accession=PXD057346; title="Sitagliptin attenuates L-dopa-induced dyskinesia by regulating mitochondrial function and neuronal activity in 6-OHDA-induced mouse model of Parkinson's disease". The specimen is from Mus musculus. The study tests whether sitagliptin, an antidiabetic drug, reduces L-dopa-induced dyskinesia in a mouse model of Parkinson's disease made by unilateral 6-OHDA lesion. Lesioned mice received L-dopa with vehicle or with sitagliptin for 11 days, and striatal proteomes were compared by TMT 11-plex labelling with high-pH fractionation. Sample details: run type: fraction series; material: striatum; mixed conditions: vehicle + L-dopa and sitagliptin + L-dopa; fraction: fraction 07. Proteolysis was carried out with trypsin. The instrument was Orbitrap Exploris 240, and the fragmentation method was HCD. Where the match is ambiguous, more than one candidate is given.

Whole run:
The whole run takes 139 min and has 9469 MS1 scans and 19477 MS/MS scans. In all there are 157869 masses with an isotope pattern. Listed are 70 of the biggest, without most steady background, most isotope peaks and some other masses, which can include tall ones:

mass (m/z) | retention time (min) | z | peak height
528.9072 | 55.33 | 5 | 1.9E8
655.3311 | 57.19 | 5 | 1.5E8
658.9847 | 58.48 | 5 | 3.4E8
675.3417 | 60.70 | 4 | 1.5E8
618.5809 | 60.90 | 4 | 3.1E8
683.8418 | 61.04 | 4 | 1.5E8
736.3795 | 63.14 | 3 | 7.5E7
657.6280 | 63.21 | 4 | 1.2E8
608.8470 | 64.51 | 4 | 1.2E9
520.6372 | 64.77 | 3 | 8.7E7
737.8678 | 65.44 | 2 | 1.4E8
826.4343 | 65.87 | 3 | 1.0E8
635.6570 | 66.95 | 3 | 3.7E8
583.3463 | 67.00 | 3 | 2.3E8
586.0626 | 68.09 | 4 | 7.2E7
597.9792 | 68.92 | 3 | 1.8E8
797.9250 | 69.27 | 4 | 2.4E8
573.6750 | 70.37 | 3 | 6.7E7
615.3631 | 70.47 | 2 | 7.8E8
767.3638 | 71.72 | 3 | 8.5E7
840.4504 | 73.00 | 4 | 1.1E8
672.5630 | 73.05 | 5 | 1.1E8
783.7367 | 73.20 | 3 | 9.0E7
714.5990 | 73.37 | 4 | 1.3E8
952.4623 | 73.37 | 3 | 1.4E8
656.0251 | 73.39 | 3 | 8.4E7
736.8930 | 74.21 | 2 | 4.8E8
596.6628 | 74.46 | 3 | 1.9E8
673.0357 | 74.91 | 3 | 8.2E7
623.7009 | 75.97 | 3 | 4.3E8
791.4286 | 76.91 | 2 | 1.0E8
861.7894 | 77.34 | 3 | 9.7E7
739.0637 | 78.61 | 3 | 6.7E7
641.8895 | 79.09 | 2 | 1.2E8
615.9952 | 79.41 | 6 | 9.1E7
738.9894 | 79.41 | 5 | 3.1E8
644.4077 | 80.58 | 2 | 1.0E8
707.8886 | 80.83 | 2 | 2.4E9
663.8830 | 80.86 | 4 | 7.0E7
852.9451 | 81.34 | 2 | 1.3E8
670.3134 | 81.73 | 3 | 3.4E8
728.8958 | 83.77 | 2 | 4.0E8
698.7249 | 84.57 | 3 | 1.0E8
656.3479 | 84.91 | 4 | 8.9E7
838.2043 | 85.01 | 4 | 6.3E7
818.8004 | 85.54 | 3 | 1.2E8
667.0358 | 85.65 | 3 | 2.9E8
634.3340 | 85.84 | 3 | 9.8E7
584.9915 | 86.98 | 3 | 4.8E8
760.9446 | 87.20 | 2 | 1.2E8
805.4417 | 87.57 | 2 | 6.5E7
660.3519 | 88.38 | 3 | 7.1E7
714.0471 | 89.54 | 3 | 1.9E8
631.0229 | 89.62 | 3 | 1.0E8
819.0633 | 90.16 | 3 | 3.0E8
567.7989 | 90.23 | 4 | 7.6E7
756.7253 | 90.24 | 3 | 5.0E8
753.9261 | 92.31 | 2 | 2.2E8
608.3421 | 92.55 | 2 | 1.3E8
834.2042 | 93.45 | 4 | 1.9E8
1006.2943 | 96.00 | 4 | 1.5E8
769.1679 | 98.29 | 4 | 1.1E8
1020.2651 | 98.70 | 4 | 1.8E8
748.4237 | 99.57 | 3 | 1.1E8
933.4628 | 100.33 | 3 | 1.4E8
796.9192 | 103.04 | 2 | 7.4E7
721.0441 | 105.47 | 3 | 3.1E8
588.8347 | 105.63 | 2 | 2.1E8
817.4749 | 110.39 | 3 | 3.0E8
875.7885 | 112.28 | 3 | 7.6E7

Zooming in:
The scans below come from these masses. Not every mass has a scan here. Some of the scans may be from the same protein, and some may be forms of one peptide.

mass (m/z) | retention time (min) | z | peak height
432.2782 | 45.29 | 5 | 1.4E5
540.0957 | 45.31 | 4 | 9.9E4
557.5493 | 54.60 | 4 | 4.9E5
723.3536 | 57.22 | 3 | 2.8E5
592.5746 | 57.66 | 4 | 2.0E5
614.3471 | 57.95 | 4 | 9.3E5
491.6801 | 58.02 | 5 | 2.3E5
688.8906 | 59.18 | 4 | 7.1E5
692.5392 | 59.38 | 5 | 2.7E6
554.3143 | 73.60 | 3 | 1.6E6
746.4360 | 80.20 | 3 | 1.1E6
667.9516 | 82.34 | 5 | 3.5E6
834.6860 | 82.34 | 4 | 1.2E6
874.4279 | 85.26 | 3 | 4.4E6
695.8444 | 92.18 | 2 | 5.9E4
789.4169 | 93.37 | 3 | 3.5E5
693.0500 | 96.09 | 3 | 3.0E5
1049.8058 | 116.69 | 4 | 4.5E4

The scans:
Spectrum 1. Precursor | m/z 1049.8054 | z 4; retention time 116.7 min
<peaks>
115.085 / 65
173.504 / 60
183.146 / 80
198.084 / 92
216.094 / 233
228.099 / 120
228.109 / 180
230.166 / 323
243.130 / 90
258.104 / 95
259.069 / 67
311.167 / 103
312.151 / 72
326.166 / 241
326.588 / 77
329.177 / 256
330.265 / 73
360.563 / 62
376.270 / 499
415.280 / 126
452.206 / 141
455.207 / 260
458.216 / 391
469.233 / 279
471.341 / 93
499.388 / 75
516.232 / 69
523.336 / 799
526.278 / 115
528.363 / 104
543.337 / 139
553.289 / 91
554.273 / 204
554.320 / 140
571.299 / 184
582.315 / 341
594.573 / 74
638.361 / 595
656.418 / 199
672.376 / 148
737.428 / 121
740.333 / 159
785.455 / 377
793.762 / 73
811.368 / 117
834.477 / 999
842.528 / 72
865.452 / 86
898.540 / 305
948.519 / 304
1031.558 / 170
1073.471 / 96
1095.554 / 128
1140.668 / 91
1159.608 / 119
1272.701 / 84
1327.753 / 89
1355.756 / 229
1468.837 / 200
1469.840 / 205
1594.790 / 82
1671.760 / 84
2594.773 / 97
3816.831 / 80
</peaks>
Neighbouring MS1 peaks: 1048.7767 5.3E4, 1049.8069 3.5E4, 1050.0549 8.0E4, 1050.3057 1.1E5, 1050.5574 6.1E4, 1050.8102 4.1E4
Marked peaks: [(376.270, "y1"), (523.336, "y2"), (638.361, "y3"), (737.428, "y4"), (834.477, "y5"), (948.519, "y6"), (1095.554, "y7"), (216.094, "b2"), (329.177, "b3"), (458.216, "b4"), (571.299, "b5"), (1355.756, "b10"), (1468.837, "b11"), (1031.558, "y7-CH4SO"), (1159.608, "y8-CH4SO"), (1272.701, "y9-CH4SO"), (198.084, "b2-H2O"), (311.167, "b3-H2O"), (312.151, "b3-NH3"), (553.289, "b5-H2O"), (554.273, "b5-NH3"), (1327.753, "a10"), (243.130, "int(LE)"), (258.104, "int(EQ)"), (326.166, "int(PLD)"), (415.280, "int(GK(tmt))"), (455.207, "int(PLDE)"), (469.233, "int(PGSIN)"), (471.341, "int(K(tmt)I)"), (528.363, "int(GK(tmt)I)"), (543.337, "int(QGK(tmt))"), (582.315, "int(PGSINI)"), (656.418, "int(QGK(tmt)I)"), (672.376, "int(EQGK(tmt))"), (230.166, "cleaved tag"), (1469.840, "b11 M+1")]
Peptide call: NTLEILEQGK(tmt)IPGSINIPLDEVGEALQM(ox)NPVDFK(tmt)
Est. probability: 0.90

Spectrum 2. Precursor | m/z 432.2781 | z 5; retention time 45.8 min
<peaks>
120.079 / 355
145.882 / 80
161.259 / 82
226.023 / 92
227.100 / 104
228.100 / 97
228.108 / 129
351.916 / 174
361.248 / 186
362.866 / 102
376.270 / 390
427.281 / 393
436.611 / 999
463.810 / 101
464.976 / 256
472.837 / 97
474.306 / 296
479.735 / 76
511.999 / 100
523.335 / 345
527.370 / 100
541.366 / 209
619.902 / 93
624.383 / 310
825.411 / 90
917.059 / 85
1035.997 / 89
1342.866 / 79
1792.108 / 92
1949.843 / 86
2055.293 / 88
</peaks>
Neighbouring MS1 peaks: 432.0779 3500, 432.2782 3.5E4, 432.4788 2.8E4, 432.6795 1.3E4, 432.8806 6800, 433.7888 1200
Marked peaks: [(376.270, "y1"), (523.335, "y2"), (624.383, "y3"), (472.837, "b2++"), (541.366, "b3++"), (361.248, "b3+++"), (436.611, "b5+++"), (474.306, "b6+++"), (511.999, "b7+++"), (227.100, "int(PE)"), (120.079, "imm(F)")]
Peptide call: (tmt)-K(tmt)K(tmt)HPELITFK(tmt)
Est. probability: 0.99

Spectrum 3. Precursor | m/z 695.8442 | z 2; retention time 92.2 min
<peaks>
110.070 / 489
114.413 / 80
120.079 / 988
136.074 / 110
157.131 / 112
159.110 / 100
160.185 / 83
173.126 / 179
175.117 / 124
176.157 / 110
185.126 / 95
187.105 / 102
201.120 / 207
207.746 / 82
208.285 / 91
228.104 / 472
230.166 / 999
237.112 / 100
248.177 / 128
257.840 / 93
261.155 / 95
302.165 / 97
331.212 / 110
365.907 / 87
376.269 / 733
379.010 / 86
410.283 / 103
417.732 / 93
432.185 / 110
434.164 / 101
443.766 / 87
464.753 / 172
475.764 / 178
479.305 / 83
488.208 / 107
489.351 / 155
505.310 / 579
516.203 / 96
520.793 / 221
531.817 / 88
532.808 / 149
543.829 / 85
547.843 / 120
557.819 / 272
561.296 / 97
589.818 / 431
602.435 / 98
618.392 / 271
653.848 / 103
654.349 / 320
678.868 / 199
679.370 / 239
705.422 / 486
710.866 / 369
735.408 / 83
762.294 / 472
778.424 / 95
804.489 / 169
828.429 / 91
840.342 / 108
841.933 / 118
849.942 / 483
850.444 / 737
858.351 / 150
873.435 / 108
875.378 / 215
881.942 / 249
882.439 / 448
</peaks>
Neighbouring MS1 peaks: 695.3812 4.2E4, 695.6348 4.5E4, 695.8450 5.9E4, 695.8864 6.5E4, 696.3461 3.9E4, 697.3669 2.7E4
Marked peaks: none made
Peptide call: unassigned

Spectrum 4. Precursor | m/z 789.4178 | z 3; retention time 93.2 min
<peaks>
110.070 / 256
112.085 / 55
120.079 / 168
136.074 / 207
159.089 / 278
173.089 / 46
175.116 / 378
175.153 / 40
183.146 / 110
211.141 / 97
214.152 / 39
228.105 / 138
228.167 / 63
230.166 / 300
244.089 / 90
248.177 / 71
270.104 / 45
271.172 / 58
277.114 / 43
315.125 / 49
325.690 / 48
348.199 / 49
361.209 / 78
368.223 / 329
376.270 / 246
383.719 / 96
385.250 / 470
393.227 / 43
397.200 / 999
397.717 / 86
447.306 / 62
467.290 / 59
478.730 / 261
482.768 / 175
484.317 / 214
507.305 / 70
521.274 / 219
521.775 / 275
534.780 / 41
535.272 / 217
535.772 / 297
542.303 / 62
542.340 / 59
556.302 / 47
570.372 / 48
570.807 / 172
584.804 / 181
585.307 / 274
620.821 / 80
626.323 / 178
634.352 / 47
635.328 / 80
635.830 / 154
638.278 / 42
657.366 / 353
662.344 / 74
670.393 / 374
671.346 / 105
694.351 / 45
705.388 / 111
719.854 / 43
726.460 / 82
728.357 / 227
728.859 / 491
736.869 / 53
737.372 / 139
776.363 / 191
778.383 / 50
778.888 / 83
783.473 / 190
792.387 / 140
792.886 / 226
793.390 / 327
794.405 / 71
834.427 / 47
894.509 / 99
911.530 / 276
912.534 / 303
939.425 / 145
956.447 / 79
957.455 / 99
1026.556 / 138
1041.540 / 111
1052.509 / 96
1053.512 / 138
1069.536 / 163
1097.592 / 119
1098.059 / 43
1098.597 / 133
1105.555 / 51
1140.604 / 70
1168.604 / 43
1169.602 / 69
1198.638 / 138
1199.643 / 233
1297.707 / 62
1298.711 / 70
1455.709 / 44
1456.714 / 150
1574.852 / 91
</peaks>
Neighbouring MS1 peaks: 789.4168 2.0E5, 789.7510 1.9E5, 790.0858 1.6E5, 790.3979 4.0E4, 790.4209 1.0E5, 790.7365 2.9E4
Marked peaks: [(175.116, "y1"), (385.250, "y3"), (484.317, "y4"), (670.393, "y5"), (783.473, "y6"), (911.530, "y7"), (1026.556, "y8"), (1097.592, "y9"), (1198.638, "y10"), (1297.707, "y11"), (393.227, "b1"), (793.390, "b4"), (397.200, "b4++"), (956.447, "b5"), (478.730, "b5++"), (1069.536, "b6"), (535.272, "b6++"), (1168.604, "b7"), (584.804, "b7++"), (635.328, "b8++"), (1455.709, "b10"), (728.357, "b10++"), (792.387, "b11++"), (271.172, "y2-NH3"), (368.223, "y3-NH3"), (467.290, "y4-NH3"), (894.509, "y7-NH3"), (776.363, "b4-NH3"), (939.425, "b5-NH3"), (1052.509, "b6-NH3"), (626.323, "b8-H2O++"), (1041.540, "a6"), (1140.604, "a7"), (173.089, "int(TA)"), (183.146, "int(PL-CO)"), (211.141, "int(PL)"), (244.089, "int(DQ)"), (315.125, "int(ADQ)"), (112.085, "imm(R-NH3)"), (136.074, "imm(Y)"), (159.089, "imm(W)"), (230.166, "cleaved tag"), (792.886, "b11++ M+1"), (912.534, "y7 M+1"), (1098.597, "y9 M+1"), (1298.711, "y11 M+1")]
Peptide call: (tmt)-YREDYLVTADQLWVPLR
Est. probability: 0.99

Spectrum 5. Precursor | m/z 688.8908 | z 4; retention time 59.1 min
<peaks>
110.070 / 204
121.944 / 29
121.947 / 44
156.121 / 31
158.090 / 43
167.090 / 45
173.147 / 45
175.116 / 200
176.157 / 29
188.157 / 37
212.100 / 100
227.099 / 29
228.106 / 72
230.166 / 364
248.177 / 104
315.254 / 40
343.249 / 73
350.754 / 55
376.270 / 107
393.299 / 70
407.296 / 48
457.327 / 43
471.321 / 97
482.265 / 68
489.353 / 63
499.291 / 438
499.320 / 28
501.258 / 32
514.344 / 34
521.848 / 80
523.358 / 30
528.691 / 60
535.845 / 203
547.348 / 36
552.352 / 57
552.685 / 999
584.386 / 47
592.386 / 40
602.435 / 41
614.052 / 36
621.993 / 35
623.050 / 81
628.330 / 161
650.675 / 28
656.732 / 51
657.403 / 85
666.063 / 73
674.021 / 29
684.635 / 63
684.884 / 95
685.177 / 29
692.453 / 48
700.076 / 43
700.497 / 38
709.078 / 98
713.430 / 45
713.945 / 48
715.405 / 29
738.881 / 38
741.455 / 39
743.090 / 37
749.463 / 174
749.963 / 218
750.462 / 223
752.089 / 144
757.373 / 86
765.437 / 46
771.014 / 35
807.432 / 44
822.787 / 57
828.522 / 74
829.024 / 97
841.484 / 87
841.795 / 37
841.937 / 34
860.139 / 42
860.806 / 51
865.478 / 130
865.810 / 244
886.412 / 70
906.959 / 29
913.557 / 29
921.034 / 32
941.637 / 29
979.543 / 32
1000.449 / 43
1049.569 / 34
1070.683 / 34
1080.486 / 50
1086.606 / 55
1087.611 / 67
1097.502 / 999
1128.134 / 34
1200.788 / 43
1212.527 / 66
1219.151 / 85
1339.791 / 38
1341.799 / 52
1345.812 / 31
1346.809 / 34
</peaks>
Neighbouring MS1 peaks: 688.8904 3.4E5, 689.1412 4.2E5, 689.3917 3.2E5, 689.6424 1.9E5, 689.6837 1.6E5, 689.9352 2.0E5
Marked peaks: [(175.116, "y1"), (499.291, "y4"), (628.330, "y5"), (757.373, "y6"), (886.412, "y7"), (1000.449, "y8"), (1097.502, "y9"), (1212.527, "y10"), (841.937, "y12++"), (343.249, "b1"), (700.497, "b2"), (350.754, "b2++"), (407.296, "b3++"), (941.637, "b4"), (471.321, "b4++"), (1070.683, "b5"), (535.845, "b5++"), (592.386, "b6++"), (771.014, "b7++"), (514.344, "b7+++"), (828.522, "b8++"), (552.685, "b8+++"), (623.050, "b10+++"), (666.063, "b11+++"), (709.078, "b12+++"), (752.089, "b13+++"), (158.090, "y1-NH3"), (482.265, "y4-NH3"), (1080.486, "y9-NH3"), (315.254, "a1"), (684.635, "prec-NH3++++"), (212.100, "int(PN)"), (227.099, "int(EP)"), (715.405, "int(ELK(tmt)D)"), (230.166, "cleaved tag"), (684.884, "prec-NH3++++ M+1"), (829.024, "b8++ M+1")]
Peptide call: (tmt)-LK(tmt)LQELK(tmt)DPNEEEPNIR
Est. probability: 0.99
Probably mixed in: (tmt)-LIQEQHPEEELIK(tmt), 3+, precursor 688.72. Ions: y1 376.270, y2 489.353, b3 584.386, y3 602.435, b4 713.430, b5 841.484, y7 1086.606

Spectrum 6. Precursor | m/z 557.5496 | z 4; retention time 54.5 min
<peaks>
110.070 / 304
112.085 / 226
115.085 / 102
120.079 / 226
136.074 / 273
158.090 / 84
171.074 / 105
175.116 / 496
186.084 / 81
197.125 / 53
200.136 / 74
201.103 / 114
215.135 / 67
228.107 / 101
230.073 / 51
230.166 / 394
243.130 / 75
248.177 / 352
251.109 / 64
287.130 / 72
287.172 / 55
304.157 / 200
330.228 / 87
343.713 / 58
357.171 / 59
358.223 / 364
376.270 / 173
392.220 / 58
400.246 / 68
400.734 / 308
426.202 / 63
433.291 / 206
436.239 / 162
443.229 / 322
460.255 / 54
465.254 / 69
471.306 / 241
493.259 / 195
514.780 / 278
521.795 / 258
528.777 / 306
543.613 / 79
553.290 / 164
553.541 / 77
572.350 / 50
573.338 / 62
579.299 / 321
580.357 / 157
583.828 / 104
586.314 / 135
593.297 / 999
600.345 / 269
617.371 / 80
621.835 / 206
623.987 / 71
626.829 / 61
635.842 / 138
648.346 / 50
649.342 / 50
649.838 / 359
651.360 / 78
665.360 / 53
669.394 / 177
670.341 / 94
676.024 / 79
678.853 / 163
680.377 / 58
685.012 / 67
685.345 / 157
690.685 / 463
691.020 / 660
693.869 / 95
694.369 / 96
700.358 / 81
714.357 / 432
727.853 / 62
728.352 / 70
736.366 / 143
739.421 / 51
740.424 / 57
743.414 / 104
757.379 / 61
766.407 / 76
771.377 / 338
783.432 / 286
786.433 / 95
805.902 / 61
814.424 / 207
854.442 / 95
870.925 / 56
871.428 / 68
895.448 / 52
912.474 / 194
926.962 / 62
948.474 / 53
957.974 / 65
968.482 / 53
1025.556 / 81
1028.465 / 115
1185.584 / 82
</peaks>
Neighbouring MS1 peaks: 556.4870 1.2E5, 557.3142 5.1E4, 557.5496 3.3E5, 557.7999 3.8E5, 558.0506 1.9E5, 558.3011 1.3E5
Marked peaks: [(175.116, "y1"), (304.157, "y2"), (460.255, "y3"), (573.338, "y4"), (287.172, "y4++"), (343.713, "y5++"), (400.734, "y6++"), (465.254, "y7++"), (521.795, "y8++"), (586.314, "y9++"), (621.835, "y10++"), (678.853, "y11++"), (736.366, "y12++"), (623.987, "y15+++"), (358.223, "b1"), (471.306, "b2"), (600.345, "b3"), (436.239, "b5++"), (493.259, "b6++"), (528.777, "b7++"), (1185.584, "b8"), (593.297, "b8++"), (649.838, "b9++"), (714.357, "b10++"), (771.377, "b11++"), (158.090, "y1-NH3"), (287.130, "y2-NH3"), (443.229, "y3-NH3"), (669.394, "y5-NH3"), (783.432, "y6-NH3"), (392.220, "y6-NH3++"), (912.474, "y7-NH3"), (1025.556, "y8-NH3"), (670.341, "y11-NH3++"), (727.853, "y12-NH3++"), (805.902, "y13-NH3++"), (926.962, "y15-NH3++"), (739.421, "b4-NH3"), (854.442, "b5-NH3"), (968.482, "b6-NH3"), (330.228, "a1"), (572.350, "a3"), (553.290, "prec-NH3++++"), (186.084, "int(NA)"), (215.135, "int(LE-CO)"), (230.073, "int(DN)"), (243.130, "int(LE)"), (357.171, "int(LEN)"), (112.085, "imm(R-NH3)"), (230.166, "cleaved tag"), (553.541, "prec-NH3++++ M+1"), (728.352, "y12-NH3++ M+1")]
Peptide call: (tmt)-QLERDNAELENLIRER
Est. probability: 0.99

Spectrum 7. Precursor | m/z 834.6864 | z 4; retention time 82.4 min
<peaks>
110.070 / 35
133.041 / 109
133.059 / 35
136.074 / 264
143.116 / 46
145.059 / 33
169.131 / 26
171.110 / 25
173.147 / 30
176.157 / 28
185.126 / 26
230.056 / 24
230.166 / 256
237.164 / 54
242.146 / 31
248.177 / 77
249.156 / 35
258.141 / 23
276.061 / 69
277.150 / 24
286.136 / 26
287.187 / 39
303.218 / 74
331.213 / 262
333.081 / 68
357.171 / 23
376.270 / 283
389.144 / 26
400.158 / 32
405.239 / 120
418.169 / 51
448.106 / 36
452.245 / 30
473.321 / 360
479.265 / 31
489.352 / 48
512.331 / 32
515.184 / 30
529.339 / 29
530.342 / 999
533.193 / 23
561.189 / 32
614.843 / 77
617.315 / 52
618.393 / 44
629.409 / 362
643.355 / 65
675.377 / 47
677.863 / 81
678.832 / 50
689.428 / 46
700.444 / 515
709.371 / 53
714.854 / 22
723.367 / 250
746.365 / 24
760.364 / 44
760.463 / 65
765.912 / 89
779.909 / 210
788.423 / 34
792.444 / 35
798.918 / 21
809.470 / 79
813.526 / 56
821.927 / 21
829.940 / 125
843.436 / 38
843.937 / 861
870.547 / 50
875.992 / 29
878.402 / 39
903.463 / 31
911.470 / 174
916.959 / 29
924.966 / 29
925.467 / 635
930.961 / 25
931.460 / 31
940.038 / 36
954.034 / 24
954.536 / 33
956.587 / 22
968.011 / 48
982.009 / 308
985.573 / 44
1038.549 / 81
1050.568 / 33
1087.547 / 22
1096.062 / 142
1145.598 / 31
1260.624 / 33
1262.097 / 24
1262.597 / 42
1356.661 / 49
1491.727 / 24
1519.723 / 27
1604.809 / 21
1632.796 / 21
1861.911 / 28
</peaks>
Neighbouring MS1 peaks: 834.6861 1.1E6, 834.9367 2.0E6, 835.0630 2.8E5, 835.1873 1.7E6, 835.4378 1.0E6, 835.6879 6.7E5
Marked peaks: [(376.270, "y1"), (473.321, "y2"), (237.164, "y2++"), (530.342, "y3"), (629.409, "y4"), (700.444, "y5"), (813.526, "y6"), (870.547, "y7"), (985.573, "y8"), (1145.598, "y9"), (1260.624, "y10"), (331.213, "b1"), (809.470, "b5"), (405.239, "b5++"), (614.843, "b9++"), (643.355, "b10++"), (723.367, "b11++"), (779.909, "b12++"), (843.937, "b13++"), (925.467, "b14++"), (982.009, "b15++"), (1038.549, "b16++"), (1096.062, "b17++"), (1262.097, "b20++"), (512.331, "y3-H2O"), (792.444, "b5-NH3"), (714.854, "b11-NH3++"), (916.959, "b14-NH3++"), (1087.547, "b17-NH3++"), (303.218, "a1"), (143.116, "int(GI-CO)"), (171.110, "int(GI)"), (185.126, "int(IA)"), (242.146, "int(LQ)"), (249.156, "int(YI-CO)"), (276.061, "int(DC(cam))"), (277.150, "int(YI)"), (286.136, "int(N(deam)GI)"), (333.081, "int(C(cam)N(deam)G)"), (357.171, "int(N(deam)GIA)"), (389.144, "int(LDC(cam))"), (448.106, "int(DC(cam)N(deam)G)"), (479.265, "int(PPQR)"), (133.041, "imm(C(cam))"), (136.074, "imm(Y)"), (230.166, "cleaved tag"), (1262.597, "b20++ M+1")]
Peptide call: (tmt)-TPPQRPPPQGC(cam)LQYILDC(cam)N(deam)GIAVGPK(tmt)
Est. probability: 0.99

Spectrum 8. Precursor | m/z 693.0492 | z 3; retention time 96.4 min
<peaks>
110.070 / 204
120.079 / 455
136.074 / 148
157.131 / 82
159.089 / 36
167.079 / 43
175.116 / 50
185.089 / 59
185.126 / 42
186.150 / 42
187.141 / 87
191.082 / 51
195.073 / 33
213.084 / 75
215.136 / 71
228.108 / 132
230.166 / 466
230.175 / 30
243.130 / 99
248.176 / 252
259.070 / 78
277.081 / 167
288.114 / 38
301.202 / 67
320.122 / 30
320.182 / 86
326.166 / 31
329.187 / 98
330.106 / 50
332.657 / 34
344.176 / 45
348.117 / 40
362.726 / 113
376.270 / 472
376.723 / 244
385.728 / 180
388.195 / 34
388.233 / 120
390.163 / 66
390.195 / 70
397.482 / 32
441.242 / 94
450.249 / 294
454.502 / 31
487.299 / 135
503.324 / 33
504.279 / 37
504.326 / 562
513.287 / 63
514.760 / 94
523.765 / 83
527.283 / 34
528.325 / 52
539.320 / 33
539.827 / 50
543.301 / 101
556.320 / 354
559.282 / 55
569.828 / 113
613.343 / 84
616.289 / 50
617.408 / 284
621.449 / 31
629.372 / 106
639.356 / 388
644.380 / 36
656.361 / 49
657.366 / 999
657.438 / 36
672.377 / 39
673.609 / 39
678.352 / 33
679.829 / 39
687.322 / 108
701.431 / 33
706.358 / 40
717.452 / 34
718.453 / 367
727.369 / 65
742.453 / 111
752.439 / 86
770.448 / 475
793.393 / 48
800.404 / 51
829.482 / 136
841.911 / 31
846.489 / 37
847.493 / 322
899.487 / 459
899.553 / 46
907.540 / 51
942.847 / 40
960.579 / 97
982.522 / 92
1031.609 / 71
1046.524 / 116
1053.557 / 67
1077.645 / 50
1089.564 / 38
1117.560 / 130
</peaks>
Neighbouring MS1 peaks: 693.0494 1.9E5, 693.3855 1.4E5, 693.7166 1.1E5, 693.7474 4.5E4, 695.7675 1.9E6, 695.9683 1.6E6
Marked peaks: [(376.270, "y1"), (504.326, "y2"), (617.408, "y3"), (718.453, "y4"), (847.493, "y5"), (960.579, "y6"), (1031.609, "y7"), (301.202, "b1"), (388.233, "b2"), (556.320, "b4"), (657.366, "b5"), (770.448, "b6"), (899.487, "b7"), (1046.524, "b8"), (1117.560, "b9"), (487.299, "y2-NH3"), (701.431, "y4-NH3"), (829.482, "y5-H2O"), (639.356, "b5-H2O"), (752.439, "b6-H2O"), (982.522, "b8-CH4SO"), (1053.557, "b9-CH4SO"), (528.325, "a4"), (629.372, "a5"), (742.453, "a6"), (1089.564, "a9"), (157.131, "int(AI-CO)"), (167.079, "int(SP-H2O)"), (185.089, "int(SP)"), (185.126, "int(AI)"), (187.141, "int(TI-CO)"), (215.136, "int(TI)"), (243.130, "int(IE)"), (259.070, "int(EM(ox)-H2O)"), (277.081, "int(EM(ox))"), (326.166, "int(TIE-H2O)"), (330.106, "int(EM(ox)A-H2O)"), (344.176, "int(TIE)"), (348.117, "int(EM(ox)A)"), (390.163, "int(IEM(ox))"), (230.166, "cleaved tag")]
Peptide call: (tmt)-ASPATIEM(ox)AIETLQK(tmt)
Est. probability: 0.99

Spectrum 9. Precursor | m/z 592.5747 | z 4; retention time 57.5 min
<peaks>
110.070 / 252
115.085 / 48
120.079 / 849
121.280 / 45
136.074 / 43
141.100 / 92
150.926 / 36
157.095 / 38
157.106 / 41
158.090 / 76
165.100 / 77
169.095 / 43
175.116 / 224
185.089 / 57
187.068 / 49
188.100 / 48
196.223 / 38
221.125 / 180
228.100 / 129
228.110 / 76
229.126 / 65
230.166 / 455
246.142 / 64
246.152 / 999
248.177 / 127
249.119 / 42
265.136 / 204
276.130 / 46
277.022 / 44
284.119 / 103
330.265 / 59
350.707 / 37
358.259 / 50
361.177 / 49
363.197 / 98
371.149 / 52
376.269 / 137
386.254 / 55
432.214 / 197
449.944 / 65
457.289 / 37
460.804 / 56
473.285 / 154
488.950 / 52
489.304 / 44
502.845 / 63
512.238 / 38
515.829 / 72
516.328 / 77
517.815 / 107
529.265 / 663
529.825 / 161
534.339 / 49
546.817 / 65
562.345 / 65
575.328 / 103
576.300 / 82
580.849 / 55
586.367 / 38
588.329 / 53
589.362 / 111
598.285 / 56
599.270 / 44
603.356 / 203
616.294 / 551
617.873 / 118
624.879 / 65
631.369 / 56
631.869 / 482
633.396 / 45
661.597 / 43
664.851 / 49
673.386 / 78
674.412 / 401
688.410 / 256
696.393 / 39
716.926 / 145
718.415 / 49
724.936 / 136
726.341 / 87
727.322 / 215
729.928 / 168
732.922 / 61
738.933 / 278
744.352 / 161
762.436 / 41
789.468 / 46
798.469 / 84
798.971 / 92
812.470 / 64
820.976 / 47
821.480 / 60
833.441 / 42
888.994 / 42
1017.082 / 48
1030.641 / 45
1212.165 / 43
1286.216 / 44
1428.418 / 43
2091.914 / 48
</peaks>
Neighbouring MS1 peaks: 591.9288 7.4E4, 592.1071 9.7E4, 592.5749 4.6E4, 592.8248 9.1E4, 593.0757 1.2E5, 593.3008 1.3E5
Marked peaks: [(175.116, "y1"), (246.152, "y2"), (361.177, "y3"), (432.214, "y4"), (529.265, "y5"), (265.136, "y5++"), (616.294, "y6"), (744.352, "y7"), (529.825, "b5++"), (603.356, "b6++"), (631.869, "b7++"), (688.410, "b8++"), (738.933, "b9++"), (812.470, "b10++"), (157.106, "y1-H2O"), (158.090, "y1-NH3"), (229.126, "y2-NH3"), (512.238, "y5-NH3"), (598.285, "y6-H2O"), (599.270, "y6-NH3"), (726.341, "y7-H2O"), (727.322, "y7-NH3"), (729.928, "b9-H2O++"), (141.100, "int(PA-CO)"), (157.095, "int(SP-CO)"), (169.095, "int(PA)"), (185.089, "int(SP)"), (187.068, "int(AD)"), (221.125, "int(TF-CO)"), (249.119, "int(TF)"), (276.130, "int(FQ)"), (284.119, "int(PAD)"), (371.149, "int(SPAD)"), (473.285, "int(DK(tmt))"), (562.345, "int(K(tmt)FG)"), (120.079, "imm(F)"), (230.166, "cleaved tag")]
Peptide call: IDDK(tmt)K(tmt)FGLTFQSPADAR
Est. probability: 0.99

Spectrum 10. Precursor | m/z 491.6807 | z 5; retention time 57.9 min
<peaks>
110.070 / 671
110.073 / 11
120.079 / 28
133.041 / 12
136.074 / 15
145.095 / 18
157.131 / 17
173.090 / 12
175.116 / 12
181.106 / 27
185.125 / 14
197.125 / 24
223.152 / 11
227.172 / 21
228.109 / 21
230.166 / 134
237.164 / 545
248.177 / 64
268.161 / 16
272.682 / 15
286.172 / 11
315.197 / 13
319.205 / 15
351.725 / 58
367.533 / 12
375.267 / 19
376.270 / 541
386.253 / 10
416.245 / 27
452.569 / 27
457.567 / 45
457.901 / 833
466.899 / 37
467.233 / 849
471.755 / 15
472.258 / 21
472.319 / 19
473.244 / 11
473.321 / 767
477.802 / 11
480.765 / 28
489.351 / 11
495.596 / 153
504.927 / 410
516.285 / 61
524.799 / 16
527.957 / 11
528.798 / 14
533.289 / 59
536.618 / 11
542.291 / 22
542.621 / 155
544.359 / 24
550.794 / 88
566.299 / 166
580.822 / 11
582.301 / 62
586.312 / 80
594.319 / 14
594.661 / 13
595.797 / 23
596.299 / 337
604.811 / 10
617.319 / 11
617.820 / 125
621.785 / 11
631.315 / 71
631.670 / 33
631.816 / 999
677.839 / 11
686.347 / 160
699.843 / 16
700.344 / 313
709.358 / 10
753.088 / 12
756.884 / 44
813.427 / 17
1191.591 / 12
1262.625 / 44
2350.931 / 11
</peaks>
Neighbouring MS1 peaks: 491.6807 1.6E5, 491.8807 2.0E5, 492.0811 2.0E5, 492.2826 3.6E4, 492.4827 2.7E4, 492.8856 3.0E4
Marked peaks: [(376.270, "y1"), (473.321, "y2"), (237.164, "y2++"), (544.359, "y3"), (272.682, "y3++"), (351.725, "b2++"), (416.245, "b3++"), (480.765, "b4++"), (516.285, "b5++"), (1191.591, "b6"), (596.299, "b6++"), (1262.625, "b7"), (631.816, "b7++"), (700.344, "b8++"), (467.233, "b8+++"), (756.884, "b9++"), (504.927, "b9+++"), (813.427, "b10++"), (542.621, "b10+++"), (566.299, "b11+++"), (472.258, "b4-NH3++"), (145.095, "int(TA-CO)"), (157.131, "int(LA-CO)"), (173.090, "int(TA)"), (185.125, "int(LA)"), (227.172, "int(LL)"), (268.161, "int(AIT-H2O)"), (286.172, "int(AIT)"), (110.070, "imm(H)"), (133.041, "imm(C(cam))"), (230.166, "cleaved tag")]
Peptide call: (tmt)-K(tmt)DEEAC(cam)AHLLAITAPK(tmt)
Est. probability: 0.99

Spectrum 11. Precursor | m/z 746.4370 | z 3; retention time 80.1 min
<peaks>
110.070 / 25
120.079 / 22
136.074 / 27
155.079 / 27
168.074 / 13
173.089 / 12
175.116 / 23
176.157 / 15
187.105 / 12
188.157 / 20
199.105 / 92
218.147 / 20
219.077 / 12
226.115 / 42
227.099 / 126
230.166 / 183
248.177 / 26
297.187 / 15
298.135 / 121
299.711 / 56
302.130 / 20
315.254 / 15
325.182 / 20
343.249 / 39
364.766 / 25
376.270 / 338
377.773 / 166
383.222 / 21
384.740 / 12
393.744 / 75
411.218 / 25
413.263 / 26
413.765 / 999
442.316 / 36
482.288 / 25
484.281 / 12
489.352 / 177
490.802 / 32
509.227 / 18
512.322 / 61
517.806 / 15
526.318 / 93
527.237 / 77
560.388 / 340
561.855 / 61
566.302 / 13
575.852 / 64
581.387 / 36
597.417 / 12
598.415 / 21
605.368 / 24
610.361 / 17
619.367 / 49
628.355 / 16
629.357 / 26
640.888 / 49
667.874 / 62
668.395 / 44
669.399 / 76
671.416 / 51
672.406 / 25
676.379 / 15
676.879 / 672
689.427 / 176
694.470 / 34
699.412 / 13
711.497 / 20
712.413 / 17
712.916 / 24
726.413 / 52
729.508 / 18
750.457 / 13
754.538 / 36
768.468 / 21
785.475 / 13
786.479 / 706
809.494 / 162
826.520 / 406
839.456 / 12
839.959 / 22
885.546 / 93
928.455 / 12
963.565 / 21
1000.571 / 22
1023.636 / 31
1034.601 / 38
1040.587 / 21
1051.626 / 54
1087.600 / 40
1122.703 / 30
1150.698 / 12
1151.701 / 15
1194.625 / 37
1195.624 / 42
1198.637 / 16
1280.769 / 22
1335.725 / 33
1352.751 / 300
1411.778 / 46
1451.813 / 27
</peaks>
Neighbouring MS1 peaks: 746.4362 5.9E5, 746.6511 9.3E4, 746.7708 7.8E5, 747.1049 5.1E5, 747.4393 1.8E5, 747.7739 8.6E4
Marked peaks: [(376.270, "y1"), (489.352, "y2"), (560.388, "y3"), (689.427, "y4"), (786.479, "y5"), (393.744, "y5++"), (885.546, "y6"), (1000.571, "y7"), (1087.600, "y8"), (629.357, "y10++"), (1411.778, "y12"), (343.249, "b1"), (442.316, "b2"), (598.415, "b3"), (299.711, "b3++"), (711.497, "b4"), (826.520, "b5"), (413.765, "b5++"), (490.802, "b7++"), (1051.626, "b8"), (526.318, "b8++"), (1150.698, "b9"), (575.852, "b9++"), (619.367, "b10++"), (1352.751, "b11"), (676.879, "b11++"), (1451.813, "b12"), (726.413, "b12++"), (839.456, "b14++"), (671.416, "y4-H2O"), (672.406, "y4-NH3"), (768.468, "y5-H2O"), (384.740, "y5-H2O++"), (581.387, "b3-NH3"), (694.470, "b4-NH3"), (809.494, "b5-NH3"), (963.565, "b7-NH3"), (482.288, "b7-NH3++"), (1034.601, "b8-NH3"), (517.806, "b8-NH3++"), (610.361, "b10-H2O++"), (1335.725, "b11-NH3"), (667.874, "b11-H2O++"), (315.254, "a1"), (1023.636, "a8"), (1122.703, "a9"), (155.079, "int(PG)"), (187.105, "int(VS)"), (199.105, "int(PE-CO)"), (226.115, "int(PGA)"), (227.099, "int(PE)"), (298.135, "int(PEA)"), (302.130, "int(VSD)"), (325.182, "int(PGAV)"), (411.218, "int(PEAI)"), (484.281, "int(VRLD)"), (527.237, "int(PGAVSD)"), (230.166, "cleaved tag"), (839.959, "b14++ M+1"), (1151.701, "b9 M+1")]
Peptide call: (tmt)-LVRLDPGAVSDVPEAIK(tmt)
Est. probability: 0.99

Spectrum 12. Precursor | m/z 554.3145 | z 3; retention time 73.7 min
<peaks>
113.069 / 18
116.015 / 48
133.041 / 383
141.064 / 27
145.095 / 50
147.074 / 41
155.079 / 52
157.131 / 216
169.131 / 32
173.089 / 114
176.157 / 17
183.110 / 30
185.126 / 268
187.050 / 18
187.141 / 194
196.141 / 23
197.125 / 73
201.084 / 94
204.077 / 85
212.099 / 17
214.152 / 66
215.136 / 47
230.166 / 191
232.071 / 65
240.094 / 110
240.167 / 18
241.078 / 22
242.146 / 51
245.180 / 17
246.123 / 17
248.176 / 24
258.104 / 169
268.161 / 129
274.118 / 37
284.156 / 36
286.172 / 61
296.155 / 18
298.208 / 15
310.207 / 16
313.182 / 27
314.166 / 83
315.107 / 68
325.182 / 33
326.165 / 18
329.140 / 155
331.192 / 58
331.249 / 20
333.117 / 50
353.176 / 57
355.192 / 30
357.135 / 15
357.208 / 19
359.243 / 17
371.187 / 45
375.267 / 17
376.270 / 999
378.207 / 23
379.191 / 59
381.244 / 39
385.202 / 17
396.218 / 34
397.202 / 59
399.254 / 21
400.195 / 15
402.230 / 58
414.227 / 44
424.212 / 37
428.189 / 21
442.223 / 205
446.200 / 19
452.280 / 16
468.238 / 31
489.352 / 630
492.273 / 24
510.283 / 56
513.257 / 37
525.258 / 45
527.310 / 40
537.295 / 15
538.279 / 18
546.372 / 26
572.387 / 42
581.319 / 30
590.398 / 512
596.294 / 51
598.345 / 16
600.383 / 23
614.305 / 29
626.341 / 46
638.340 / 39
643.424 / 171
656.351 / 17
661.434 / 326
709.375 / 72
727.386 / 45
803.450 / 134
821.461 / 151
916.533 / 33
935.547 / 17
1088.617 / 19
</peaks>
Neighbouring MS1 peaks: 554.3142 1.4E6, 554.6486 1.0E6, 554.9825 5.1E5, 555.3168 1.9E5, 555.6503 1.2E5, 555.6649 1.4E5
Marked peaks: none made
Peptide call: no confident match

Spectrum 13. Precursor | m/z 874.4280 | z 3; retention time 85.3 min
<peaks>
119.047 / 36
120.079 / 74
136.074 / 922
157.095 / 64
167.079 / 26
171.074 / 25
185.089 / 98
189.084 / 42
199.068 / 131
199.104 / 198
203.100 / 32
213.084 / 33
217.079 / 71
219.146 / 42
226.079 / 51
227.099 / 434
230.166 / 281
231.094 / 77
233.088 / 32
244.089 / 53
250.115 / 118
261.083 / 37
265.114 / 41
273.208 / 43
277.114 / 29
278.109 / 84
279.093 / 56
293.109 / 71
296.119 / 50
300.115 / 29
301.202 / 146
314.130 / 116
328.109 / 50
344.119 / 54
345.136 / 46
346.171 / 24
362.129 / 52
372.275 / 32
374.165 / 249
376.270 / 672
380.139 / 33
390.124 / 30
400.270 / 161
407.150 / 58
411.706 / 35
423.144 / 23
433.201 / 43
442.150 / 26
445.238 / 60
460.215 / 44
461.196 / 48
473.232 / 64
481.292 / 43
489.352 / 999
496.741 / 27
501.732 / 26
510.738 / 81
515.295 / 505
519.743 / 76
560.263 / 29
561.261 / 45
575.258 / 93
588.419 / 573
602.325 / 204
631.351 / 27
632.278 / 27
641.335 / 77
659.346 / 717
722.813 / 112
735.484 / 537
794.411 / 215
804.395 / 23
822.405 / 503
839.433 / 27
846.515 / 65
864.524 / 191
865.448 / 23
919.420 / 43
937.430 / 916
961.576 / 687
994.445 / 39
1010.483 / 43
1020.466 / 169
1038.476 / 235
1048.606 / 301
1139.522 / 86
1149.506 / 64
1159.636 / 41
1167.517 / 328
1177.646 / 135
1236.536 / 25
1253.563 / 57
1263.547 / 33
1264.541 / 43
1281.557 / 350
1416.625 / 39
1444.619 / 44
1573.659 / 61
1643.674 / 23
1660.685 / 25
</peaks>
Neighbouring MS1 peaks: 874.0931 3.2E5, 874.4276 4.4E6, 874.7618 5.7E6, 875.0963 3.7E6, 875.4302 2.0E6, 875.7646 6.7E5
Marked peaks: [(376.270, "y1"), (489.352, "y2"), (588.419, "y3"), (735.484, "y4"), (864.524, "y5"), (961.576, "y6"), (481.292, "y6++"), (1048.606, "y7"), (1177.646, "y8"), (1010.483, "y15++"), (301.202, "b1"), (400.270, "b2"), (515.295, "b3"), (602.325, "b4"), (659.346, "b5"), (822.405, "b6"), (937.430, "b7"), (1038.476, "b8"), (1167.517, "b9"), (1281.557, "b10"), (1444.619, "b11"), (1573.659, "b12"), (1660.685, "b13"), (846.515, "y5-H2O"), (1159.636, "y8-H2O"), (641.335, "b5-H2O"), (804.395, "b6-H2O"), (919.420, "b7-H2O"), (1020.466, "b8-H2O"), (1149.506, "b9-H2O"), (1263.547, "b10-H2O"), (1264.541, "b10-NH3"), (1643.674, "b13-NH3"), (273.208, "a1"), (372.275, "a2"), (631.351, "a5"), (794.411, "a6"), (1139.522, "a9"), (1253.563, "a10"), (1416.625, "a11"), (157.095, "int(SP-CO)"), (167.079, "int(SP-H2O)"), (185.089, "int(SP)"), (189.084, "int(DT-CO)"), (199.068, "int(DT-H2O)"), (199.104, "int(PE-CO)"), (203.100, "int(TE-CO)"), (213.084, "int(TE-H2O)"), (217.079, "int(DT)"), (226.079, "int(EN-H2O)"), (227.099, "int(PE)"), (231.094, "int(TE)"), (244.089, "int(EN)"), (250.115, "int(NY-CO)"), (265.114, "int(YE-CO)"), (277.114, "int(EF)"), (278.109, "int(NY)"), (279.093, "int(YD)"), (293.109, "int(YE)"), (296.119, "int(ESP-H2O)"), (314.130, "int(ESP)"), (345.136, "int(TEN)"), (362.129, "int(YDT-H2O)"), (374.165, "int(PEF)"), (380.139, "int(YDT)"), (407.150, "int(ENY)"), (423.144, "int(DSGY)"), (461.196, "int(SPEF)"), (473.232, "int(PEFV)"), (120.079, "imm(F)"), (136.074, "imm(Y)"), (230.166, "cleaved tag")]
Peptide call: (tmt)-AVDSGYDTENYESPEFVLK(tmt)
Est. probability: 0.99

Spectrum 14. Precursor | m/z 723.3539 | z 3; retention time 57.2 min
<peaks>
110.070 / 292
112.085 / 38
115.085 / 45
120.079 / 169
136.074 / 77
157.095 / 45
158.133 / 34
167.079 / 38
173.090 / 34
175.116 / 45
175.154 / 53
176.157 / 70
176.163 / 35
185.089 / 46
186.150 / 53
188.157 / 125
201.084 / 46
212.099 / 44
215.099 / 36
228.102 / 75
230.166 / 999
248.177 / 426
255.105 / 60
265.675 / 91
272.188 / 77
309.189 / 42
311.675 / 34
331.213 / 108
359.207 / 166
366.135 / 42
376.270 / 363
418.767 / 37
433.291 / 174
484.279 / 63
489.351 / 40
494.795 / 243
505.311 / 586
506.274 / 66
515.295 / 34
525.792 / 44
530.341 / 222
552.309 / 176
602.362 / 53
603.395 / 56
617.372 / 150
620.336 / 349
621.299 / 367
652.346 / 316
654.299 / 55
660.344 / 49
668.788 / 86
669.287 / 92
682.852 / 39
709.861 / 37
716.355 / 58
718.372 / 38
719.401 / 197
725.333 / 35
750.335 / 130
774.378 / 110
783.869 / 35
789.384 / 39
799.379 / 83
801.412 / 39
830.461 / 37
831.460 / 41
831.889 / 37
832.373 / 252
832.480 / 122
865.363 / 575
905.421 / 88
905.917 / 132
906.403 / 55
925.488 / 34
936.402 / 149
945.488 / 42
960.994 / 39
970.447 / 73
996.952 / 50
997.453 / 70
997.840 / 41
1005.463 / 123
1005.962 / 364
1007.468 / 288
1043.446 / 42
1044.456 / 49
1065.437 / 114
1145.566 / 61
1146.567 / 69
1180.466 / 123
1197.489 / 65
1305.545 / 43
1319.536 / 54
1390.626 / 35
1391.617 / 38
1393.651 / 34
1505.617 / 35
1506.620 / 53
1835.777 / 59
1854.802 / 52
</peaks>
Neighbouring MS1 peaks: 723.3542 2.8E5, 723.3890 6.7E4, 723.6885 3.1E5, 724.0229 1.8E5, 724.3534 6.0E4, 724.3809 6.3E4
Marked peaks: [(376.270, "y1"), (505.311, "y2"), (620.336, "y3"), (719.401, "y4"), (832.480, "y5"), (494.795, "y6++"), (552.309, "y7++"), (652.346, "y9++"), (709.861, "y10++"), (774.378, "y11++"), (831.889, "y12++"), (905.421, "y13++"), (359.207, "b1"), (506.274, "b2"), (621.299, "b3"), (750.335, "b4"), (865.363, "b5"), (936.402, "b6"), (1065.437, "b7"), (1180.466, "b8"), (668.788, "b9++"), (725.333, "b10++"), (832.373, "b12++"), (1319.536, "b9-NH3"), (331.213, "a1"), (173.090, "int(AE-CO)"), (201.084, "int(AE)"), (215.099, "int(VN(deam))"), (484.279, "int(DRLV)"), (112.085, "imm(R-NH3)"), (120.079, "imm(F)"), (230.166, "cleaved tag"), (669.287, "b9++ M+1"), (905.917, "y13++ M+1")]
Peptide call: (tmt)-EFDEDAEDRLVN(deam)EK(tmt)
Est. probability: 0.99

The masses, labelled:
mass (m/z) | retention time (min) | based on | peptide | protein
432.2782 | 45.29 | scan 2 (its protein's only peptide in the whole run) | (tmt)-K(tmt)K(tmt)HPELITFK(tmt) | Tbc1d23 (rests on one peptide)
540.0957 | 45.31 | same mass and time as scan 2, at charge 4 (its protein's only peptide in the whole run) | (tmt)-K(tmt)K(tmt)HPELITFK(tmt) | Tbc1d23 (rests on one peptide)
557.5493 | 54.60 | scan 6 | (tmt)-QLERDNAELENLIRER | -
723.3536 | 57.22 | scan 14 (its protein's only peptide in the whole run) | (tmt)-EFDEDAEDRLVN(deam)EK(tmt) | Septin9 (rests on one peptide)
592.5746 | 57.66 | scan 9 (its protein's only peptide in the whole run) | IDDK(tmt)K(tmt)FGLTFQSPADAR | Spred1 (rests on one peptide)
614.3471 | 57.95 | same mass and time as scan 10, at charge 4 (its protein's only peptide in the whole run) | (tmt)-K(tmt)DEEAC(cam)AHLLAITAPK(tmt) | Spag1 (rests on one peptide)
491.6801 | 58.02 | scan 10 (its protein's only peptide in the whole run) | (tmt)-K(tmt)DEEAC(cam)AHLLAITAPK(tmt) | Spag1 (rests on one peptide)
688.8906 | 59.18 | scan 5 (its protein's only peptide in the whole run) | (tmt)-LK(tmt)LQELK(tmt)DPNEEEPNIR | Def8 (rests on one peptide)
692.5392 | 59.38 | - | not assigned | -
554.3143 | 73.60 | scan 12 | not assigned | -
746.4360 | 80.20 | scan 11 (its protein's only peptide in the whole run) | (tmt)-LVRLDPGAVSDVPEAIK(tmt) | Pi4ka (rests on one peptide)
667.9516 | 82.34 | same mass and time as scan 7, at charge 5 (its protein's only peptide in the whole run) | (tmt)-TPPQRPPPQGC(cam)LQYILDC(cam)N(deam)GIAVGPK(tmt) | Syn2 (rests on one peptide)
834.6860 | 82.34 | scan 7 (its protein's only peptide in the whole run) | (tmt)-TPPQRPPPQGC(cam)LQYILDC(cam)N(deam)GIAVGPK(tmt) | Syn2 (rests on one peptide)
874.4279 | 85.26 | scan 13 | (tmt)-AVDSGYDTENYESPEFVLK(tmt) | Aatk
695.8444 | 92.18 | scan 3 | not assigned | -
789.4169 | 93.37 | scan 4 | (tmt)-YREDYLVTADQLWVPLR | Aatk
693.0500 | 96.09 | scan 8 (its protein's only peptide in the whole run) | (tmt)-ASPATIEM(ox)AIETLQK(tmt) | Rfx3 (rests on one peptide)
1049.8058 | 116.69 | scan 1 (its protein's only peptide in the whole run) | NTLEILEQGK(tmt)IPGSINIPLDEVGEALQM(ox)NPVDFK(tmt) | Tstd3 (rests on one peptide)

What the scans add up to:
- Scans 4 and 13: 2 peptides of Serine/threonine-protein kinase LMTK1 (Aatk, Q80YE4). These scans cover residues 280-296 and 938-956 of its 1365 residues.